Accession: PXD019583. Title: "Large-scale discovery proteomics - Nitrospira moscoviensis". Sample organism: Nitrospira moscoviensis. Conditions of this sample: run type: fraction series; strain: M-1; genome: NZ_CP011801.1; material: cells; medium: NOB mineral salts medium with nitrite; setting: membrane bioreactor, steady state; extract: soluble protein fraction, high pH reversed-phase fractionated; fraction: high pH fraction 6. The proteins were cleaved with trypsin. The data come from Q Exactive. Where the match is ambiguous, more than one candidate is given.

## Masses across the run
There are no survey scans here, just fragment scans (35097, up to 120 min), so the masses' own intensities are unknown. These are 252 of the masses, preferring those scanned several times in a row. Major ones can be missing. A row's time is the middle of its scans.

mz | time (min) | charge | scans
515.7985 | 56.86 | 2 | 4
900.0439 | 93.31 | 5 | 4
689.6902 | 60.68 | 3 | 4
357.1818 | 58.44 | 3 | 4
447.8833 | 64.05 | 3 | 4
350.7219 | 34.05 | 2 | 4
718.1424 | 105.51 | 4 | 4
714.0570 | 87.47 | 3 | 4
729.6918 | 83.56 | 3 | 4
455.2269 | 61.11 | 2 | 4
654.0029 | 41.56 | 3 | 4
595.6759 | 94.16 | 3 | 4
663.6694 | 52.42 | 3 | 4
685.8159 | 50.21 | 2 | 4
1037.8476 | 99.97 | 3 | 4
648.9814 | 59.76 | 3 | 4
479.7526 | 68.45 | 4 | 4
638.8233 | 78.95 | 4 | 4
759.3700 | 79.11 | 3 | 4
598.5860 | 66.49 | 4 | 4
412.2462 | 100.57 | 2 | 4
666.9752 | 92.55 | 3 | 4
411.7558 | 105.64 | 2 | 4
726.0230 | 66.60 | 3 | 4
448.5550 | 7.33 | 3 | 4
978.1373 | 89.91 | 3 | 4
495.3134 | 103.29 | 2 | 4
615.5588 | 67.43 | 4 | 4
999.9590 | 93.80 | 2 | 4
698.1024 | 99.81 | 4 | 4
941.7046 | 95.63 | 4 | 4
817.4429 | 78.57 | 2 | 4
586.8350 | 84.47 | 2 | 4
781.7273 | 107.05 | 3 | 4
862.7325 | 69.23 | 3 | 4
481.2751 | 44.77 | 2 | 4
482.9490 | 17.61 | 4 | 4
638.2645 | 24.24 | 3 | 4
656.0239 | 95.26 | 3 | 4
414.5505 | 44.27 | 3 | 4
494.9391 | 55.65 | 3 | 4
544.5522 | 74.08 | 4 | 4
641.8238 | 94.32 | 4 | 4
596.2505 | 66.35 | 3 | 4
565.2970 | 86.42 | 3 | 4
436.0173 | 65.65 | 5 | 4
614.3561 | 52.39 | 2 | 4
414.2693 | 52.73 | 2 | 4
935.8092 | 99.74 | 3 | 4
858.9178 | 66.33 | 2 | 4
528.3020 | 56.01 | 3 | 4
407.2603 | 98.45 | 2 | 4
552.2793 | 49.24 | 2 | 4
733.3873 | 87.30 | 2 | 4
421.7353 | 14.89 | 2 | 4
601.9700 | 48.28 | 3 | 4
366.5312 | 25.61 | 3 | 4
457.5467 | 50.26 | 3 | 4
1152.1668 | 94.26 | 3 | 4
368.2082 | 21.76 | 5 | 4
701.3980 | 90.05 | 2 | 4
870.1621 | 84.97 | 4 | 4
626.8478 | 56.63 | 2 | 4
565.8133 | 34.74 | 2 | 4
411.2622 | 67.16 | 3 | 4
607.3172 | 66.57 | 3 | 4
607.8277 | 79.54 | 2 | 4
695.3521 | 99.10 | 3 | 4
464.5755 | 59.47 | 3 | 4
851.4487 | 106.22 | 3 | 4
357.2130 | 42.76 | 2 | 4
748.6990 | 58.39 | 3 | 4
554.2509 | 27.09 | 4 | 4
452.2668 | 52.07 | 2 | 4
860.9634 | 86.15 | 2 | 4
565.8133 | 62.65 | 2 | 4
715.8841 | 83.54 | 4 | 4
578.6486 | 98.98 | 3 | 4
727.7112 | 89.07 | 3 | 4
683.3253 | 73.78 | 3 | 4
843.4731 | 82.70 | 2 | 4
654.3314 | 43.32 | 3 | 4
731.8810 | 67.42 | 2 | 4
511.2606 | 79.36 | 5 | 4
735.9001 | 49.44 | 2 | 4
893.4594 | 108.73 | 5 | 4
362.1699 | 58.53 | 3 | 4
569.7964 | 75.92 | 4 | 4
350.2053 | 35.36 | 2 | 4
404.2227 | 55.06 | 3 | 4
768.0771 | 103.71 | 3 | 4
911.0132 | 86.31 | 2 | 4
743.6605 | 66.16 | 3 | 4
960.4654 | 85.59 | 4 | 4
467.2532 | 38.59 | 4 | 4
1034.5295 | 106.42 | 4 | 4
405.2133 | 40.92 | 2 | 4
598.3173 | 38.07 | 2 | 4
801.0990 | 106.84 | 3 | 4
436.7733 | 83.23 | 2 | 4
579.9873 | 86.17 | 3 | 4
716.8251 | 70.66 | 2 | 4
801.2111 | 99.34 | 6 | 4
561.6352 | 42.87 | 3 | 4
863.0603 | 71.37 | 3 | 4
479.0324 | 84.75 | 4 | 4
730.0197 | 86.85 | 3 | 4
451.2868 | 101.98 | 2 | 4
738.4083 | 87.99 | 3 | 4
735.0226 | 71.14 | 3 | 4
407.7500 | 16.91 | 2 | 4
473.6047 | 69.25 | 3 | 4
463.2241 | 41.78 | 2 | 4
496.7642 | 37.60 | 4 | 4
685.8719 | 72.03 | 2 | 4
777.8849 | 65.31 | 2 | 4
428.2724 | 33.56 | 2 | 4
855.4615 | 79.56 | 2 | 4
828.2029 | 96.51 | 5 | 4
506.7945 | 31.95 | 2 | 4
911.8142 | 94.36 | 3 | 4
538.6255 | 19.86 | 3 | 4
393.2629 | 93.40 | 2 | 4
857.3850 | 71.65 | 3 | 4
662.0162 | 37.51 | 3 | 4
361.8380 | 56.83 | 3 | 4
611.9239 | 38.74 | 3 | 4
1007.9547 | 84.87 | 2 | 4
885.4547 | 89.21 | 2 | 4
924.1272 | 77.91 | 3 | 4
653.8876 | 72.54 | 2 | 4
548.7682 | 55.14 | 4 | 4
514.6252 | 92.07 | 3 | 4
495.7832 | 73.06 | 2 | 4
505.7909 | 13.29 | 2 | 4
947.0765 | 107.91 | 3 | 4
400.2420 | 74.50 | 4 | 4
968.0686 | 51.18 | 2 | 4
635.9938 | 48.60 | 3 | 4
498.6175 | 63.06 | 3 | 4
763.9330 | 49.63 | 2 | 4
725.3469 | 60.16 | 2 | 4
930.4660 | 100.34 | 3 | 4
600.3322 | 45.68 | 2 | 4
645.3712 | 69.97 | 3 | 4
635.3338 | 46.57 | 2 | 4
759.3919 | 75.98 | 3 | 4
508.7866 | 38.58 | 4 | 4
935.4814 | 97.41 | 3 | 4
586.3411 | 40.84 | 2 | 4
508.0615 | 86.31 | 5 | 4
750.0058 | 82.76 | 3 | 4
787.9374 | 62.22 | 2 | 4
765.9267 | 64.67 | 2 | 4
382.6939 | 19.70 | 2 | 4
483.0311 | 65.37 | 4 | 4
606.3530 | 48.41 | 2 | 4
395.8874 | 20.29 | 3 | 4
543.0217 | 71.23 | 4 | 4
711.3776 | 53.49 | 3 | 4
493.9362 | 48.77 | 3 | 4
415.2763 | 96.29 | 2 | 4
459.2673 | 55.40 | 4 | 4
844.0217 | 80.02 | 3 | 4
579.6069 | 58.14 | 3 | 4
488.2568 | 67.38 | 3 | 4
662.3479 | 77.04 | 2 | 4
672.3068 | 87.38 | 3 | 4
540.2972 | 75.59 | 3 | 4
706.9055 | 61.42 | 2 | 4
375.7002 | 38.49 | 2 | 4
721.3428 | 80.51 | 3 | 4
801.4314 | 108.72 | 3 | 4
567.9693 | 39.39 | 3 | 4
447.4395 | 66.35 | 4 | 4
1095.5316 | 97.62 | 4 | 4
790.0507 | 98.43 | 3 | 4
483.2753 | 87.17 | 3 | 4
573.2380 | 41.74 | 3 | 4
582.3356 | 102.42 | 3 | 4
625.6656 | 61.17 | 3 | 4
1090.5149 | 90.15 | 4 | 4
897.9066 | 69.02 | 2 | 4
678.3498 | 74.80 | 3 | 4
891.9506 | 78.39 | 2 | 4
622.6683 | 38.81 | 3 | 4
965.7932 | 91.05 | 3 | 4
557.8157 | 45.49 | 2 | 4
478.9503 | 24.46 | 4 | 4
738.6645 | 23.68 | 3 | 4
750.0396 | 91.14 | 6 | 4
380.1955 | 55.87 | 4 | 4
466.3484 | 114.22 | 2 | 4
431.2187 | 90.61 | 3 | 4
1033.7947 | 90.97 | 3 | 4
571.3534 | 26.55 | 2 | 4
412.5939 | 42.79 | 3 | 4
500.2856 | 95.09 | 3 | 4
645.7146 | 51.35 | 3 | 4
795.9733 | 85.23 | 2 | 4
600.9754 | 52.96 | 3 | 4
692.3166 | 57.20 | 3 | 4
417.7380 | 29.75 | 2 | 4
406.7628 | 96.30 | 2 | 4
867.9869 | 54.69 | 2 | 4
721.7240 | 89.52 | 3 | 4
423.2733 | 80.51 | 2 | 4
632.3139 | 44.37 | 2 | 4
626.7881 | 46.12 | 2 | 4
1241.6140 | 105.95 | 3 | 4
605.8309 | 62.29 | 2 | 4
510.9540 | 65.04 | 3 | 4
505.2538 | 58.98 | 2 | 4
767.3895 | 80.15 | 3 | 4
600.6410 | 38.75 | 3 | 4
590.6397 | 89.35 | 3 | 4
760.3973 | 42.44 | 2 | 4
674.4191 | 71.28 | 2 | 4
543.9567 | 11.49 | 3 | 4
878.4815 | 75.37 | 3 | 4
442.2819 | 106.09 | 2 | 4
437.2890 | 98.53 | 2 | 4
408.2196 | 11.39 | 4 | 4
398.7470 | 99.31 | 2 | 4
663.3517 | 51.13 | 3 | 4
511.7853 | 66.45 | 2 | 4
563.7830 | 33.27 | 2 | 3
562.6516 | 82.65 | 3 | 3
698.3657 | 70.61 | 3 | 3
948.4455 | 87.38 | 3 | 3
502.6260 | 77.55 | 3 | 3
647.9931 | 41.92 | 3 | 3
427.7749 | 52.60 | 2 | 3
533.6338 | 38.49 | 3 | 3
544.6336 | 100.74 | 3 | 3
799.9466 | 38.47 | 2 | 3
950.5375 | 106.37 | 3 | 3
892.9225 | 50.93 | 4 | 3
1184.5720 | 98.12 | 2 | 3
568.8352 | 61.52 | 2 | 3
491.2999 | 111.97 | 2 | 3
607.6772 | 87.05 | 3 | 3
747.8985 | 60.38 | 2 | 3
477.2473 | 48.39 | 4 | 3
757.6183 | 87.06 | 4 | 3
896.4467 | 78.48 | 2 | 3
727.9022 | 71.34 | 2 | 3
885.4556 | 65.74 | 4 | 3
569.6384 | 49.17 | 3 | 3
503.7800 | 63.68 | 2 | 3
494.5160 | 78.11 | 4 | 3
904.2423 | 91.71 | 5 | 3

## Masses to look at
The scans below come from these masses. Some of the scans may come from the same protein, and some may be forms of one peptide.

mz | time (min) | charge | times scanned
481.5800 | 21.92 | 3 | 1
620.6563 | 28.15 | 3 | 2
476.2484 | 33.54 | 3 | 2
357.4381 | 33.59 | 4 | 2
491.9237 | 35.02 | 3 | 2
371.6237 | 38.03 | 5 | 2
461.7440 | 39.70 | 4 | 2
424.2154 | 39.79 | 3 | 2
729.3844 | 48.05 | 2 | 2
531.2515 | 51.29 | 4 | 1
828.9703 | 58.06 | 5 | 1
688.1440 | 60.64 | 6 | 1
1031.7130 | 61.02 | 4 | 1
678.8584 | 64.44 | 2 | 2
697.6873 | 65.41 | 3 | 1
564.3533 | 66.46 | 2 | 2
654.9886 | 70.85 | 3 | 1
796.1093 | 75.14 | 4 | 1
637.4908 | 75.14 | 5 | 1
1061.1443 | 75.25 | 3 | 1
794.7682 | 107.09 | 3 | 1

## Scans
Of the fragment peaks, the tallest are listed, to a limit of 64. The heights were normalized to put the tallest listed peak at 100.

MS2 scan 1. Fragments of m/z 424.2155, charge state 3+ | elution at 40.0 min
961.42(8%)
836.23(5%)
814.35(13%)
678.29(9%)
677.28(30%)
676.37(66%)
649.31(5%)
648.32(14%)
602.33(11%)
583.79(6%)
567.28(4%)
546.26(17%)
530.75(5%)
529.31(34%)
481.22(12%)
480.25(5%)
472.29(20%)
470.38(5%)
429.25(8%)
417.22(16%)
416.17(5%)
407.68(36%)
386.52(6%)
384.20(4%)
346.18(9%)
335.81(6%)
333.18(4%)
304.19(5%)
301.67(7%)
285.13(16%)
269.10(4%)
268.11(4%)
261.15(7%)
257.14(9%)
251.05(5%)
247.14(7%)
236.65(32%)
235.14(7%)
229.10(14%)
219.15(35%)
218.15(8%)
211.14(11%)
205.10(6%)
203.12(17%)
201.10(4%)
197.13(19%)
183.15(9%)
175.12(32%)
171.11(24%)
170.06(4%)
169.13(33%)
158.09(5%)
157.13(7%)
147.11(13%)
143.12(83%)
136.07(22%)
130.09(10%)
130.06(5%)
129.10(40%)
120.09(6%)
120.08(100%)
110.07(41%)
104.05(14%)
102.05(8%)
Annotation:
mz,ion
175.12,y1 +R
346.18,y3 +GN
417.22,y4 +A
546.26,y5 +E
814.35,y7 +HM
407.68,y7++
961.42,y8 +F
481.22,y8++
530.75,y9++ +V
386.52,y10+++ +P
211.14,b2 +IP
158.09,y1-NH3
183.15,a2
384.20,int VFH
416.17,int FHM
102.05,Imm-E
104.05,Imm-M
110.07,Imm-H
120.08,Imm-F
Peptide matches:
1) IPVFHMEAGNR	very strong, 99%

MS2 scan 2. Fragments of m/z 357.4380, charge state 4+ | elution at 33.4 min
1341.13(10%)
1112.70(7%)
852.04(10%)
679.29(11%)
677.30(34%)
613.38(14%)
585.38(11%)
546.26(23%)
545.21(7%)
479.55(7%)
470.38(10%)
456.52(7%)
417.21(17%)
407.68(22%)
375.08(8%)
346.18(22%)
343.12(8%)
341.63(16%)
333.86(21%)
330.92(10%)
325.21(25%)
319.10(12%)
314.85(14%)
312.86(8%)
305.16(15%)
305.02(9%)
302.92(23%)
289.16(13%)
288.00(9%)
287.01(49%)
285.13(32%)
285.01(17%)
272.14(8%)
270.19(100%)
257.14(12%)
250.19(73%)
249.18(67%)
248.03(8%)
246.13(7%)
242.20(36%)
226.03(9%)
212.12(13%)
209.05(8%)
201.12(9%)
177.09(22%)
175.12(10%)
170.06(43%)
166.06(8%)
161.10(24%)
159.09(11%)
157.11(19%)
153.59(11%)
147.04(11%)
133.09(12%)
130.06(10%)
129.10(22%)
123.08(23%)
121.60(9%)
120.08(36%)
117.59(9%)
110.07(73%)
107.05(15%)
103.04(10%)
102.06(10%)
Compared with scan 1, the neutral mass is about 156.10 Da heavier. The peaks in common include that scan's y1, y3, y4, y5 and y7++.
Annotation:
mz,ion
175.12,y1 +R
289.16,y2 +N
346.18,y3 +G
417.21,y4 +A
546.26,y5 +E
677.30,y6 +M
407.68,y7++ +H
270.19,b2 +RI
613.38,b5 +PVF
157.11,y1-H2O
272.14,y2-NH3
242.20,a2
585.38,a5
545.21,int FHME
102.06,Imm-E
110.07,Imm-H
120.08,Imm-F
Peptide matches:
1) RIPVFHMEAGNR	very strong, 99%

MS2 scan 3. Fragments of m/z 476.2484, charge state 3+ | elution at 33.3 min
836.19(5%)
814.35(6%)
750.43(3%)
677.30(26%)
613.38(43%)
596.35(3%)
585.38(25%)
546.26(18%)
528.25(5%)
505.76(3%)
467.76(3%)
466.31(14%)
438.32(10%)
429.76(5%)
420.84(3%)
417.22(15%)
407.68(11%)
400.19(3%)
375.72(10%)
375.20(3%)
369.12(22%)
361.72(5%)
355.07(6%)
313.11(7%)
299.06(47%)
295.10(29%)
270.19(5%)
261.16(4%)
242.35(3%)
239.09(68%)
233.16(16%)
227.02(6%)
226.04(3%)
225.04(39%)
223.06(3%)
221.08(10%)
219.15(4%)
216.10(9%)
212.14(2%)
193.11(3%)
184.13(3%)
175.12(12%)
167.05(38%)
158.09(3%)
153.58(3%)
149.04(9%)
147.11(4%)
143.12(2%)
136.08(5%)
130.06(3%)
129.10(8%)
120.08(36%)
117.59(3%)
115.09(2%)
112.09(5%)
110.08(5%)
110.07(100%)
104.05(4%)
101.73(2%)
The same neutral mass as scan 2, in a different charge state and at about the same time. Recurring here: scan 2's b2, b5, y1, y4, y5, y6 and y7++.
Annotation:
mz,ion
175.12,y1 +R
417.22,y4 +AGN
546.26,y5 +E
677.30,y6 +M
814.35,y7 +H
407.68,y7++
270.19,b2 +RI
184.13,b3++ +P
466.31,b4 +V
613.38,b5 +F
750.43,b6 +H
375.72,b6++
505.76,b8++ +ME
158.09,y1-NH3
400.19,y4-NH3
528.25,y5-H2O
596.35,b5-NH3
438.32,a4
585.38,a5
104.05,Imm-M
110.07,Imm-H
112.09,Imm-R-NH3
120.08,Imm-F
Peptide matches:
1) RIPVFHMEAGNR	very strong, 99%

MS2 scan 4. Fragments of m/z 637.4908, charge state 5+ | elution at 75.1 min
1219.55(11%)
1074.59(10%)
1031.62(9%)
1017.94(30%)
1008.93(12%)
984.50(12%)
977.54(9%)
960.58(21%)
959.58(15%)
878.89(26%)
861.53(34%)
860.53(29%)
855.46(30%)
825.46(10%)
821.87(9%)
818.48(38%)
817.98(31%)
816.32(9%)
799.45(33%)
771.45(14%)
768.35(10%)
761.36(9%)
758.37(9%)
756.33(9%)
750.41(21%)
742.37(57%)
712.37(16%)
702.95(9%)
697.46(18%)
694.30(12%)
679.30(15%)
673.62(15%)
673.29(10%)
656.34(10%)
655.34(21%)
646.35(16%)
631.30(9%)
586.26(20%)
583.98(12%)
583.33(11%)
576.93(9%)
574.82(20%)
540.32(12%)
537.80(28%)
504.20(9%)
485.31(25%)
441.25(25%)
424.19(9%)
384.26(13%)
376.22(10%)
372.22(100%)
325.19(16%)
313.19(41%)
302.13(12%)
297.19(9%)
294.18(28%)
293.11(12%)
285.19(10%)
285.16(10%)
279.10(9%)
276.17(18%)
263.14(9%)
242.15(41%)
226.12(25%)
Annotation:
mz,ion
294.18,y2 +FK
441.25,y3 +F
540.32,y4 +V
655.34,y5 +D
742.37,y6 +S
855.46,y7 +L
984.50,y8 +E
424.19,b7++
504.20,b8++ +C(cam)
1219.55,b10 +LV
821.87,b14++
878.89,b15++ +N
586.26,b15+++
1017.94,b17++ +YD
1008.93,b17-H2O++
302.13,int SDV
Peptide matches:
1) LDQHTDHC(cam)LVHTGQNYDYELSDVFFK isolated at M+2	very strong, 99%

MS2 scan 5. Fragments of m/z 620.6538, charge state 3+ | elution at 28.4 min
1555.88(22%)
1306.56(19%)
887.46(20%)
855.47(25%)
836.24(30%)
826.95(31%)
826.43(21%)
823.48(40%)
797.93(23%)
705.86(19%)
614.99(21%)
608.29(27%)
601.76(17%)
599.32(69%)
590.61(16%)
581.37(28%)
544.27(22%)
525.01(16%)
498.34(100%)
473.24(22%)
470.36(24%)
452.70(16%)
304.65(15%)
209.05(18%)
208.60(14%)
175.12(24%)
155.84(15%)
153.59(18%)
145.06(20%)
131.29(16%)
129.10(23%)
Annotation:
mz,ion
175.12,y1 +R
498.34,y4 +PLI
145.06,b2 +SG
608.29,b13++
581.37,y5-CH4SO
826.43,b9-H2O
599.32,parent-CH4SO+++
Peptide matches:
1) SGGGKRPGFEGGQM(ox)PLIR	strong, 90%

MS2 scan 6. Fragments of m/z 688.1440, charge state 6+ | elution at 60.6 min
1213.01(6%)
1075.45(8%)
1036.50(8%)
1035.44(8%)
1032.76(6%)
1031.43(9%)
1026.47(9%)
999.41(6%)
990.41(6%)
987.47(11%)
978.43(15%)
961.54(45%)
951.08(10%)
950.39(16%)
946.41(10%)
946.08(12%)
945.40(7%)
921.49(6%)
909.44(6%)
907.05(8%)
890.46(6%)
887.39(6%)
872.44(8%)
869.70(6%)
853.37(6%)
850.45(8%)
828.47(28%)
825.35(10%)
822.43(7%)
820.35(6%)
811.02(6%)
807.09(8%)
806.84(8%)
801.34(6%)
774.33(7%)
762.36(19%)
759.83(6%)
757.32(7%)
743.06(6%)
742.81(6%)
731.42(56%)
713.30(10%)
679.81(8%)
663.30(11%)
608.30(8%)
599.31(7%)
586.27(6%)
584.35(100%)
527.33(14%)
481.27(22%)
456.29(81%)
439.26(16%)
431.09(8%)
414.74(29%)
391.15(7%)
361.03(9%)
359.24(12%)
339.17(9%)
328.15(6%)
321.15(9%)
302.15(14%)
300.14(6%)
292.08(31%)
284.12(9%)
Annotation:
mz,ion
359.24,y3 +ALR
456.29,y4 +P
527.33,y5 +A
584.35,y6 +G
731.42,y7 +F
828.47,y8 +P
414.74,y8++
292.08,b2 +MC(cam)
391.15,b3 +V
825.35,b13++
1031.43,b17++
950.39,b23+++
999.41,b24+++ +F
1075.45,b26+++ +LD
439.26,y4-NH3
284.12,int PDA
302.15,int PFG
Peptide matches:
1) MC(cam)VSC(cam)EHFRPHAHPDAEQPHHC(cam)QFLDAPFGAPALR isolated at M+1	strong, 85%

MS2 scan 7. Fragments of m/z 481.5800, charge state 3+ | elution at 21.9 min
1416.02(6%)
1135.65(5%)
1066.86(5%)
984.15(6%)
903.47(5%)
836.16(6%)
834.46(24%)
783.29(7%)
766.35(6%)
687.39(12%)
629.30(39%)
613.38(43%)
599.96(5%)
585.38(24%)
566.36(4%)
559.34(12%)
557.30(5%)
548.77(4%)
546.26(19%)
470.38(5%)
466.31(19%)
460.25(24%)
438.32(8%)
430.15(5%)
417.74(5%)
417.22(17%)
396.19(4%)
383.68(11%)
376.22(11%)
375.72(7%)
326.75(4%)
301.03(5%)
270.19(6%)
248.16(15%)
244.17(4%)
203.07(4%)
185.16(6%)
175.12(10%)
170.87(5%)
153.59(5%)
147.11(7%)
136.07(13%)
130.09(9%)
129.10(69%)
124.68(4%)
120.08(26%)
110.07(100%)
Against scan 3, this peptide measures about 15.99 Da heavier. Shared peaks include scan 3's b2, b4, b5, b6++, y1, y4 and y5.
Annotation:
mz,ion
175.12,y1 +R
417.22,y4 +AGN
546.26,y5 +E
270.19,b2 +RI
466.31,b4 +PV
613.38,b5 +F
375.72,b6++ +H
629.30,y6-CH4SO
766.35,y7-CH4SO
438.32,a4
585.38,a5
460.25,parent-CH4SO+++
110.07,Imm-H
120.08,Imm-F
Peptide matches:
1) RIPVFHM(ox)EAGNR	very strong, 99%

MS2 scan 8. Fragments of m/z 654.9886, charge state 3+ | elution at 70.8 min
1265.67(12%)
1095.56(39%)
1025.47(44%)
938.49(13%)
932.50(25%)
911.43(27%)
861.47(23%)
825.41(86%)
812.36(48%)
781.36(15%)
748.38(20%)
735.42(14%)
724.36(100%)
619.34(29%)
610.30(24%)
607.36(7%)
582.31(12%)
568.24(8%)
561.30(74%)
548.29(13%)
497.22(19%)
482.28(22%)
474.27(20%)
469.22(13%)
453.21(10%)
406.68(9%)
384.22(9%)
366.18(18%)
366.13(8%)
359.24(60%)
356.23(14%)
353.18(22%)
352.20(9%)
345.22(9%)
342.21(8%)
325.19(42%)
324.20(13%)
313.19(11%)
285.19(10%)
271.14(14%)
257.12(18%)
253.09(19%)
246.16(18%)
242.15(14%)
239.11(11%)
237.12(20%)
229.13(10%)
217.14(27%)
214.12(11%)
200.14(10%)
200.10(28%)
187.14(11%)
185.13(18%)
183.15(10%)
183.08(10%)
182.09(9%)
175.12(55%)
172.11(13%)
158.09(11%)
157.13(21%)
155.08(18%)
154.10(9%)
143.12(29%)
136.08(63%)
Annotation:
mz,ion
175.12,y1 +R
246.16,y2 +A
359.24,y3 +L
474.27,y4 +D
561.30,y5 +S
724.36,y6 +Y
825.41,y7 +T
938.49,y8 +L
497.22,b4
610.30,b5 +L
812.36,b7 +SD
406.68,b7++
911.43,b8 +V
1025.47,b9 +N
158.09,y1-NH3
229.13,y2-NH3
342.21,y3-NH3
217.14,a2
469.22,a4
582.31,a5
157.13,int LA-CO
185.13,int LA
214.12,int VN
253.09,int DH
366.13,int YSD
366.18,int IDH
453.21,int DHLS
136.08,Imm-Y
Peptide matches:
1) MIDHLSDVNLTYSDLAR	very strong, 99%
Another precursor seems to contribute: QAGILAAAGIYALEHHVAR, charge 3, m/z 654.36; its peaks: b2 200.10, b3 257.12, y3 345.22, y4 482.28, y5 619.34, y6 748.38, y7 861.47, y8 932.50, y9 1095.56, y11 1265.67

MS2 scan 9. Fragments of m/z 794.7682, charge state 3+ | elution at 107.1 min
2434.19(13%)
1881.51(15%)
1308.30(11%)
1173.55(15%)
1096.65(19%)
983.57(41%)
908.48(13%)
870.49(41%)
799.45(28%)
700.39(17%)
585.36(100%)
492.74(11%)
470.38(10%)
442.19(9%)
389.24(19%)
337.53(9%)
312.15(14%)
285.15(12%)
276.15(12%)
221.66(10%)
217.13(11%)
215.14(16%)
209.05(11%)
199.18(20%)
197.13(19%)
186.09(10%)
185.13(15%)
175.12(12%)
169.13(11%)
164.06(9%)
Annotation:
mz,ion
276.15,y2 +EK
389.24,y3 +L
585.36,y5 +PV
700.39,y6 +D
799.45,y7 +V
870.49,y8 +A
983.57,y9 +I
1096.65,y10 +L
1173.55,b12
169.13,int PV-CO
185.13,int IA
186.09,int GQ
197.13,int PV
215.14,int TI
285.15,int IGN
312.15,int VDP
Peptide matches:
1) AAGQTVMETIGNILIAVDPVLEK	strong, 90%

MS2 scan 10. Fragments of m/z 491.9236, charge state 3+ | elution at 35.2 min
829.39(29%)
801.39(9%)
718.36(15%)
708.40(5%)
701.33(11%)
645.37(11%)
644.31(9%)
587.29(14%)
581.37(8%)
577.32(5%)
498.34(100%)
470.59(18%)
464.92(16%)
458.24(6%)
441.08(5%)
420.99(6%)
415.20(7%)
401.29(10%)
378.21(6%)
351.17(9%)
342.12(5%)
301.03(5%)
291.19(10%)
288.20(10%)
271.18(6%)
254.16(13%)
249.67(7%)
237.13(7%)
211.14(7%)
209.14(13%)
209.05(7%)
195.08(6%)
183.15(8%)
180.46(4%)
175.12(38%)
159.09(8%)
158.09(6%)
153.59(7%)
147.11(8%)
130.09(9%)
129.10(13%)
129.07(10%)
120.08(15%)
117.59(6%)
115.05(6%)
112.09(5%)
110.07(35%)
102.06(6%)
Against scan 5, this peptide measures about 386.19 Da lighter. The peaks in common include that scan's y1 and y4. Shifted by that mass, divided by the ion's charge: that scan's b13++ to 415.20 (b8++ here).
Annotation:
mz,ion
175.12,y1 +R
288.20,y2 +I
401.29,y3 +L
498.34,y4 +P
249.67,y4++
645.37,y5 +M(ox)
254.16,b2 +RP
458.24,b4 +GF
587.29,b5 +E
644.31,b6 +G
701.33,b7 +G
351.17,b7++
829.39,b8 +Q
415.20,b8++
158.09,y1-NH3
271.18,y2-NH3
581.37,y5-CH4SO
237.13,b2-NH3
801.39,a8
470.59,parent-CH4SO+++
115.05,int GG
183.15,int PL-CO
211.14,int PL
102.06,Imm-E
112.09,Imm-R-NH3
120.08,Imm-F
Peptide matches:
1) RPGFEGGQM(ox)PLIR	very strong, 99%

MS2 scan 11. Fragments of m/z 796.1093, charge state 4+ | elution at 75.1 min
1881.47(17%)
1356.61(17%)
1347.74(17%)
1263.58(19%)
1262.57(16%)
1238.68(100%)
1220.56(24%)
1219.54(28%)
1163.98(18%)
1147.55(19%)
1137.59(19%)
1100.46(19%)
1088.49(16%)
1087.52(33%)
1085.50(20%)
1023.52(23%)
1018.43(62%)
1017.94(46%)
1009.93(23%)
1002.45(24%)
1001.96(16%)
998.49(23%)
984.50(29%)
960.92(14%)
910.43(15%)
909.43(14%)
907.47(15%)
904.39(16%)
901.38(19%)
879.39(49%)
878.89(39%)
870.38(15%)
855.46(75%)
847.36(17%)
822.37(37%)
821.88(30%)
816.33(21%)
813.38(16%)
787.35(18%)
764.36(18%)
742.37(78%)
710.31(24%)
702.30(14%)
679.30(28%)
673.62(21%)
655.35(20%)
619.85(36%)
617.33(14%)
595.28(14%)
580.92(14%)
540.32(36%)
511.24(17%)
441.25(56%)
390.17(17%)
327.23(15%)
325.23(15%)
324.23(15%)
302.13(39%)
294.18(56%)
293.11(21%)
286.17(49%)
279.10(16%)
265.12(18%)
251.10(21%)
Annotation:
mz,ion
294.18,y2 +FK
441.25,y3 +F
540.32,y4 +V
655.35,y5 +D
742.37,y6 +S
855.46,y7 +L
984.50,y8 +E
1147.55,y9 +Y
1262.57,y10 +D
595.28,b5
710.31,b6 +D
847.36,b7 +H
1219.54,b10 +C(cam)LV
1356.61,b11 +H
821.88,b14++ +TGQ
878.89,b15++ +N
1017.94,b17++ +YD
1163.98,b19++ +YE
870.38,b15-NH3++
302.13,int SDV
879.39,b15++ iso1
1263.58,y10 iso1
Peptide matches:
1) LDQHTDHC(cam)LVHTGQNYDYELSDVFFK	very strong, 99%

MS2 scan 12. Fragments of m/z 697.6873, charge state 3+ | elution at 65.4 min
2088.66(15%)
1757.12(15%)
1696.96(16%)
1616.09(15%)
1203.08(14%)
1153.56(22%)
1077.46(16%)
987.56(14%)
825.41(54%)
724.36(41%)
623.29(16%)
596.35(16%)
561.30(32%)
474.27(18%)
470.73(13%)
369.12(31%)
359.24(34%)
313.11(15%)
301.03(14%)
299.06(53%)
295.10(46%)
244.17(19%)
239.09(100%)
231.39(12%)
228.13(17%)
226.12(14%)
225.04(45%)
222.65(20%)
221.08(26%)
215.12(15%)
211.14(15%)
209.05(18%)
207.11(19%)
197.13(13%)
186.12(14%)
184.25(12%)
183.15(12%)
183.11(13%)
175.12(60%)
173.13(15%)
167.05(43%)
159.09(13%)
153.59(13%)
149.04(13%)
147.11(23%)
Relative to scan 8, this peptide measures about 128.10 Da heavier. The peaks in common include that scan's y1, y3, y4, y5 and y6. Shifted by that mass, divided by the ion's charge: that scan's b7++ to 470.73 (b8++ here), b9 to 1153.56 (b10 here).
Annotation:
mz,ion
175.12,y1 +R
359.24,y3 +LA
474.27,y4 +D
561.30,y5 +S
724.36,y6 +Y
825.41,b7
470.73,b8++ +D
1153.56,b10 +VN
Peptide matches:
1) KMIDHLSDVNLTYSDLAR	strong, 90%

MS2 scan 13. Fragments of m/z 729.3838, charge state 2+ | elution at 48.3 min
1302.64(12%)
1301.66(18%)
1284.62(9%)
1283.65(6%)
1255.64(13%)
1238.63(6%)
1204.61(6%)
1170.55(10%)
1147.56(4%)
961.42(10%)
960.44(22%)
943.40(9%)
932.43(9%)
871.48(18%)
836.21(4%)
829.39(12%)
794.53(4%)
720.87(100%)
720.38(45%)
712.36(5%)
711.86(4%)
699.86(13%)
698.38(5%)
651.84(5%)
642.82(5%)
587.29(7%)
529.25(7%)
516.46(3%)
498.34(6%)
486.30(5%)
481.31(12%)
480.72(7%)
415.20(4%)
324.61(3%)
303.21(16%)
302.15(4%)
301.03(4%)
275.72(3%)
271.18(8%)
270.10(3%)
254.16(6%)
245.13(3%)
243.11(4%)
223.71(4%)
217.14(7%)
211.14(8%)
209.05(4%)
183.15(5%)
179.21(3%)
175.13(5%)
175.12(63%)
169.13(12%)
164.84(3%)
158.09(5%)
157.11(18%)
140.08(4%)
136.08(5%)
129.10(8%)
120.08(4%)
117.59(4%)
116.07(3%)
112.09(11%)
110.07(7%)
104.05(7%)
Relative to scan 10, this peptide measures about 16.00 Da lighter. Shared peaks include that scan's b2, b5, b8, b8++, y1 and y4.
Annotation:
mz,ion
175.12,y1 +R
498.34,y4 +PLI
871.48,y8
1204.61,y11 +GFE
1301.66,y12 +P
254.16,b2 +RP
587.29,b5 +GFE
829.39,b8 +GGQ
415.20,b8++
960.44,b9 +M
480.72,b9++
529.25,b10++ +P
1283.65,b12 +LI
157.11,y1-H2O
158.09,y1-NH3
271.18,y2-NH3
481.31,y4-NH3
1284.62,y12-NH3
642.82,y12-NH3++
943.40,b9-NH3
932.43,a9
720.38,parent-H2O++
720.87,parent-NH3++
183.15,int PL-CO
211.14,int PL
243.11,int GGQ
104.05,Imm-M
112.09,Imm-R-NH3
120.08,Imm-F
Peptide matches:
1) RPGFEGGQMPLIR	very strong, 99%

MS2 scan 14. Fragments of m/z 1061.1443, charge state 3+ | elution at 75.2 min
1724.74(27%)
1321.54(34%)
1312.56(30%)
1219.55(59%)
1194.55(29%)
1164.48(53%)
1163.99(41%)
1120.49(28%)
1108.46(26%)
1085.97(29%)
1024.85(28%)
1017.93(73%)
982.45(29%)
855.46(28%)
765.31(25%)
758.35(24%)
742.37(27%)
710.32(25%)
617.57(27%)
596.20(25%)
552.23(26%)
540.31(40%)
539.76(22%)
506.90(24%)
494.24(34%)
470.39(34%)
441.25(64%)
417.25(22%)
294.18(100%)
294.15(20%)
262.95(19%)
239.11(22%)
Same neutral mass as scan 11, in a different charge state and at about the same time. The peaks in common include scan 11's b10, b17++, b19++, y2, y3, y4, y6 and y7.
Annotation:
mz,ion
294.18,y2 +FK
441.25,y3 +F
540.31,y4 +V
742.37,y6 +SD
855.46,y7 +L
494.24,b4
710.32,b6 +TD
1120.49,b9 +HC(cam)L
1219.55,b10 +V
1017.93,b17++
1163.99,b19++ +YE
1321.54,b22++ +LSD
239.11,b4-NH3++
552.23,b9-NH3++
1312.56,b22-H2O++
Peptide matches:
1) LDQHTDHC(cam)LVHTGQNYDYELSDVFFK	strong, 90%

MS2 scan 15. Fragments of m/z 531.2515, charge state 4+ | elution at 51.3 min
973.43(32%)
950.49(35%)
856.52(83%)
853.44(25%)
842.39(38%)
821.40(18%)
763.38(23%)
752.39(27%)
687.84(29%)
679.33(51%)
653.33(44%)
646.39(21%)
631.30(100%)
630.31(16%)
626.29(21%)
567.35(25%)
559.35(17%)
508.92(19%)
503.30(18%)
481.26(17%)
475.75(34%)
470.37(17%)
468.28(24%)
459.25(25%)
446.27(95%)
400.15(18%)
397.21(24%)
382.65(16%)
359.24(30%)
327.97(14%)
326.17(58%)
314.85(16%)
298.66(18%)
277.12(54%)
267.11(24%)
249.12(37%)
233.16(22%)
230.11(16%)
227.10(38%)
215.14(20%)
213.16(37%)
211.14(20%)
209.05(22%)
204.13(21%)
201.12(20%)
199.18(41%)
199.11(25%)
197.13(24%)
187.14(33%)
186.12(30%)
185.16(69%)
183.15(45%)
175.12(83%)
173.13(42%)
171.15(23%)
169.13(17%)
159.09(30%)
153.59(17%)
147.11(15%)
Annotation: no assignments
Peptide matches: unidentified

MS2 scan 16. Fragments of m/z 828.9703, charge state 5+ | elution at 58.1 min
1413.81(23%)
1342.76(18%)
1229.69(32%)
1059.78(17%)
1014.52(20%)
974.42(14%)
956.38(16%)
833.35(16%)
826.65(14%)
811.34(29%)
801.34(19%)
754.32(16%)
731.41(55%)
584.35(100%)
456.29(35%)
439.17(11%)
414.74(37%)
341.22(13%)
Annotation:
mz,ion
456.29,y4
584.35,y6 +GA
731.41,y7 +F
414.74,y8++ +P
1014.52,y10 +DA
833.35,b13++
Peptide matches:
1) M(ox)C(cam)VSC(cam)EHFRPHAHPDAEQPHHC(cam)QFLDAPFGAPALR isolated at M+2	weak, 50%

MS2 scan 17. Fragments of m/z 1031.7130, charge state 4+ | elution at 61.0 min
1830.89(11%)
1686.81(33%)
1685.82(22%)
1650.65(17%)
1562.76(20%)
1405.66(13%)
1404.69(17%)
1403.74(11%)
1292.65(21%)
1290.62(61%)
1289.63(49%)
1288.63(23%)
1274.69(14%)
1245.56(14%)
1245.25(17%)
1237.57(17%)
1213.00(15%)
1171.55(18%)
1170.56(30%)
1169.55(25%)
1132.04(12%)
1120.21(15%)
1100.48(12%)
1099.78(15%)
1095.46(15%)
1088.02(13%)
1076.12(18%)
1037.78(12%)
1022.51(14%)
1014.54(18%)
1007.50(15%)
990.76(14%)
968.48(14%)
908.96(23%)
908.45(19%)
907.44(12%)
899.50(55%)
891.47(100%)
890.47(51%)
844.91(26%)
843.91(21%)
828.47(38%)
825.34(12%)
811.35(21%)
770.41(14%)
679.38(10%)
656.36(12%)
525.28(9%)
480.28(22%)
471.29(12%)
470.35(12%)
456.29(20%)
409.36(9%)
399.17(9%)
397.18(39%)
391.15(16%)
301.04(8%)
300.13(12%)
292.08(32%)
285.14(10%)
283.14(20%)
Annotation:
mz,ion
456.29,y4
828.47,y8
899.50,y9 +A
1014.54,y10 +D
1274.69,y12 +FL
1562.76,y14 +C(cam)Q
1237.57,y22++
292.08,b2 +MC(cam)
391.15,b3 +V
825.34,b13++
1095.46,b18++
1022.51,y18-H2O++
Peptide matches:
1) MC(cam)VSC(cam)EHFRPHAHPDAEQPHHC(cam)QFLDAPFGAPALR isolated at M+1	strong, 85%

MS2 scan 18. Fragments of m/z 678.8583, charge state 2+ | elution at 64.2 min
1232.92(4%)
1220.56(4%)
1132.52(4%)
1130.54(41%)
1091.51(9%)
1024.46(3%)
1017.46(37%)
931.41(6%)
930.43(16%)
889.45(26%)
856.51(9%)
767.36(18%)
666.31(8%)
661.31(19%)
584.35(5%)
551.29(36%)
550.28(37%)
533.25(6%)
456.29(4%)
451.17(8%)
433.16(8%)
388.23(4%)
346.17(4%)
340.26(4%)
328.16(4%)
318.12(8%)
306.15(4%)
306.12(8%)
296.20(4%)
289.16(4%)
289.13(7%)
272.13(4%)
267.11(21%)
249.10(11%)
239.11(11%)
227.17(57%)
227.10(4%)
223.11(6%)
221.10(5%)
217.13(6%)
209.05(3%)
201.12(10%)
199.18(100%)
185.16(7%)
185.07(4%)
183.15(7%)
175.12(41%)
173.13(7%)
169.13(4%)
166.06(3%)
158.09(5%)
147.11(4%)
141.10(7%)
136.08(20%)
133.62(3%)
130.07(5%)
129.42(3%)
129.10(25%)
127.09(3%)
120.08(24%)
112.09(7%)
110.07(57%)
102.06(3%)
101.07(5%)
Annotation:
mz,ion
175.12,y1 +R
289.16,y2 +N
388.23,y3 +V
551.29,y4 +Y
666.31,y5 +D
767.36,y6 +T
930.43,y7 +Y
1017.46,y8 +S
1130.54,y9 +L
227.17,b2 +II
340.26,b3 +L
158.09,y1-NH3
272.13,y2-NH3
199.18,a2
173.13,int LS-CO
201.12,int LS
112.09,Imm-R-NH3
136.08,Imm-Y
Peptide matches:
1) IILSYTDYVNR	very strong, 99%

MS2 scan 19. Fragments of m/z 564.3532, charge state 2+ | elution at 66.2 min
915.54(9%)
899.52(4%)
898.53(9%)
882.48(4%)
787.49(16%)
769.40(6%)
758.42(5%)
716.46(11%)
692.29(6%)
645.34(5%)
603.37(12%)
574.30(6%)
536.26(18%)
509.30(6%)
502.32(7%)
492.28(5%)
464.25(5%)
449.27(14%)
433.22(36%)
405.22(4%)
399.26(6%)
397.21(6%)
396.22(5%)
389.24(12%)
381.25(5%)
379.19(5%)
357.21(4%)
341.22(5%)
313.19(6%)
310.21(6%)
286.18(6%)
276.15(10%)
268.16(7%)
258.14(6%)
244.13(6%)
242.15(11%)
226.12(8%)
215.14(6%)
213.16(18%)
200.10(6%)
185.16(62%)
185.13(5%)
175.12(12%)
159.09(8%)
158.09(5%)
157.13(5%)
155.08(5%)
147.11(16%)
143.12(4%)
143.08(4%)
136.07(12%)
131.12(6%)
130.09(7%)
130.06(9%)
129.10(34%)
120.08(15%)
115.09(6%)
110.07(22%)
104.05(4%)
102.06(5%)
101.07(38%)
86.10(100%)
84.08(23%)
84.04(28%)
Annotation:
mz,ion
147.11,y1 +K
276.15,y2 +E
389.24,y3 +L
502.32,y4 +I
603.37,y5 +T
716.46,y6 +L
787.49,y7 +A
915.54,y8 +Q
213.16,b2 +VL
341.22,b3 +Q
129.10,y1-H2O
130.09,y1-NH3
258.14,y2-H2O
898.53,y8-NH3
449.27,y8-H2O++
185.16,a2
157.13,int AL-CO
185.13,int AL
200.10,int QA
215.14,int LT
242.15,int LQ
268.16,int ALT-H2O
286.18,int ALT
313.19,int LQA
399.26,int ALTI
84.04,Imm-E-H2O
84.08,Imm-K-NH3
86.10,Imm-L/I
101.07,Imm-Q
102.06,Imm-E
Peptide matches:
1) VLQALTILEK	very strong, 99%

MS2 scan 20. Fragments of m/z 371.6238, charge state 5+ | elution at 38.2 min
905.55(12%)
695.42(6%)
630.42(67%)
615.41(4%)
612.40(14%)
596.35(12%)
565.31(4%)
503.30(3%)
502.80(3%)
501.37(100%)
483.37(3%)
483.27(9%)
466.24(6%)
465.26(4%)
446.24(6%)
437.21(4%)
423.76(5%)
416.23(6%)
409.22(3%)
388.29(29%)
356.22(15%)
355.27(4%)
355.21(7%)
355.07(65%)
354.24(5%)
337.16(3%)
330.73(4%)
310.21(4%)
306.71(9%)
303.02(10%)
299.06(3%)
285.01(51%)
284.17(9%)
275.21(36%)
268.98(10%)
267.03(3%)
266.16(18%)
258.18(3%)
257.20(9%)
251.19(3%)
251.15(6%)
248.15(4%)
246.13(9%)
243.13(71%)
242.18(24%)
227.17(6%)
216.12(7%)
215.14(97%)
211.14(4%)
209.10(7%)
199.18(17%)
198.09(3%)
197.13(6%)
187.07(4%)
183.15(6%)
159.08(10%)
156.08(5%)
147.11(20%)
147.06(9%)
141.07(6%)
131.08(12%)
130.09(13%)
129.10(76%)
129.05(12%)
Annotation:
mz,ion
147.11,y1 +K
284.17,y2 +H
355.21,y3 +A
483.27,y4 +Q
596.35,y5 +I
695.42,y6 +V
905.55,y8 +PL
227.17,b2 +IL
129.10,y1-H2O
130.09,y1-NH3
266.16,y2-H2O
465.26,y4-H2O
466.24,y4-NH3
199.18,a2
Peptide matches:
1) ILGTGELHKPLVIQAHK	strong, 90%

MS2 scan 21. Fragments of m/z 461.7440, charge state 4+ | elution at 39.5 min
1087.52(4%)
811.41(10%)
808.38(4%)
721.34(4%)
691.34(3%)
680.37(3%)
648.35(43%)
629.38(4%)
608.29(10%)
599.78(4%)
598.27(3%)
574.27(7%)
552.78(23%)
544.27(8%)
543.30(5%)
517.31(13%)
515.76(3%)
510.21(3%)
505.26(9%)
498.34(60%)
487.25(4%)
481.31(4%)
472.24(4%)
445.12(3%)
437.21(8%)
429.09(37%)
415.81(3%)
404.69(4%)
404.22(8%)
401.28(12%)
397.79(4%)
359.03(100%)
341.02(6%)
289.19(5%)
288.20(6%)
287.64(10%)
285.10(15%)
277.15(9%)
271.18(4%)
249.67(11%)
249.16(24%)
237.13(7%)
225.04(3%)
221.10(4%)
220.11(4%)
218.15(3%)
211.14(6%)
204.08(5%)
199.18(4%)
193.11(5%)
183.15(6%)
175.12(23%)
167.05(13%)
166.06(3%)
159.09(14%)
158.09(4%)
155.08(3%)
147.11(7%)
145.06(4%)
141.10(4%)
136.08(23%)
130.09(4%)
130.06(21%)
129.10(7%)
Compared with scan 5, this peptide measures about 15.99 Da lighter. Recurring here: scan 5's b2, b13++, y1 and y4.
Annotation:
mz,ion
175.12,y1 +R
288.20,y2 +I
401.28,y3 +L
498.34,y4 +P
249.67,y4++
629.38,y5 +M
145.06,b2 +SG
543.30,b6
487.25,b10++
515.76,b11++ +G
1087.52,b12 +G
544.27,b12++
608.29,b13++ +Q
158.09,y1-NH3
271.18,y2-NH3
481.31,y4-NH3
599.78,b13-NH3++
Peptide matches:
1) SGGGKRPGFEGGQMPLIR	very strong, 99%

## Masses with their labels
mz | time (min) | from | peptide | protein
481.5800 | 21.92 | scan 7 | RIPVFHM(ox)EAGNR | UDP-N-acetylglucosamine 2-epimerase (A0A0K2GG94)
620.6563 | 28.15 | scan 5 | SGGGKRPGFEGGQM(ox)PLIR | rplO
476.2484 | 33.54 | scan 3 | RIPVFHMEAGNR | UDP-N-acetylglucosamine 2-epimerase (A0A0K2GG94)
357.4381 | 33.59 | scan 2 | RIPVFHMEAGNR | UDP-N-acetylglucosamine 2-epimerase (A0A0K2GG94)
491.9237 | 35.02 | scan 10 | RPGFEGGQM(ox)PLIR | rplO
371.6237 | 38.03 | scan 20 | ILGTGELHKPLVIQAHK | rplO
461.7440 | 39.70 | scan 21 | SGGGKRPGFEGGQMPLIR | rplO
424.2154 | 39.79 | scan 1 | IPVFHMEAGNR | UDP-N-acetylglucosamine 2-epimerase (A0A0K2GG94)
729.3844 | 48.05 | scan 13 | RPGFEGGQMPLIR | rplO
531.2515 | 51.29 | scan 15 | unlabelled | -
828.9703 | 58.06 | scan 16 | M(ox)C(cam)VSC(cam)EHFRPHAHPDAEQPHHC(cam)QFLDAPFGAPALR isolated at M+2 (uncertain) | Transcriptional regulator, MarR family (A0A0K2GGW6), if the peptide is right
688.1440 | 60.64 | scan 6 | MC(cam)VSC(cam)EHFRPHAHPDAEQPHHC(cam)QFLDAPFGAPALR isolated at M+1 | Transcriptional regulator, MarR family (A0A0K2GGW6)
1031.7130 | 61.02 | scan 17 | MC(cam)VSC(cam)EHFRPHAHPDAEQPHHC(cam)QFLDAPFGAPALR isolated at M+1 | Transcriptional regulator, MarR family (A0A0K2GGW6)
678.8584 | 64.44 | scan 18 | IILSYTDYVNR | UDP-N-acetylglucosamine 2-epimerase (A0A0K2GG94)
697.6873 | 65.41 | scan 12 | KMIDHLSDVNLTYSDLAR | UDP-N-acetylglucosamine 2-epimerase (A0A0K2GG94)
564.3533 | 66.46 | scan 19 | VLQALTILEK | UDP-N-acetylglucosamine 2-epimerase (A0A0K2GG94)
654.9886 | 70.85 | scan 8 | MIDHLSDVNLTYSDLAR | UDP-N-acetylglucosamine 2-epimerase (A0A0K2GG94)
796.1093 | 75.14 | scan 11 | LDQHTDHC(cam)LVHTGQNYDYELSDVFFK | UDP-N-acetylglucosamine 2-epimerase (A0A0K2GG94)
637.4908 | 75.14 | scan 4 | LDQHTDHC(cam)LVHTGQNYDYELSDVFFK isolated at M+2 | UDP-N-acetylglucosamine 2-epimerase (A0A0K2GG94)
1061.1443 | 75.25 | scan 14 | LDQHTDHC(cam)LVHTGQNYDYELSDVFFK | UDP-N-acetylglucosamine 2-epimerase (A0A0K2GG94)
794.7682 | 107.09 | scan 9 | AAGQTVMETIGNILIAVDPVLEK | UDP-N-acetylglucosamine 2-epimerase (A0A0K2GG94)

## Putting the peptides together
- Scans 1, 2, 3, 4, 7, 8, 9, 11, 12, 14, 18 and 19: 8 peptides of UDP-N-acetylglucosamine 2-epimerase (NITMOv2_3487, A0A0K2GG94). These scans cover residues 27-52, 65-87, 112-123, 136-153, 325-334 and 361-371 of its 376 residues.
- Scans 5, 10, 13, 20 and 21: 3 peptides of Large ribosomal subunit protein uL15 (rplO, A0A0K2G9M5). These scans cover residues 42-59 and 111-127 of its 149 residues.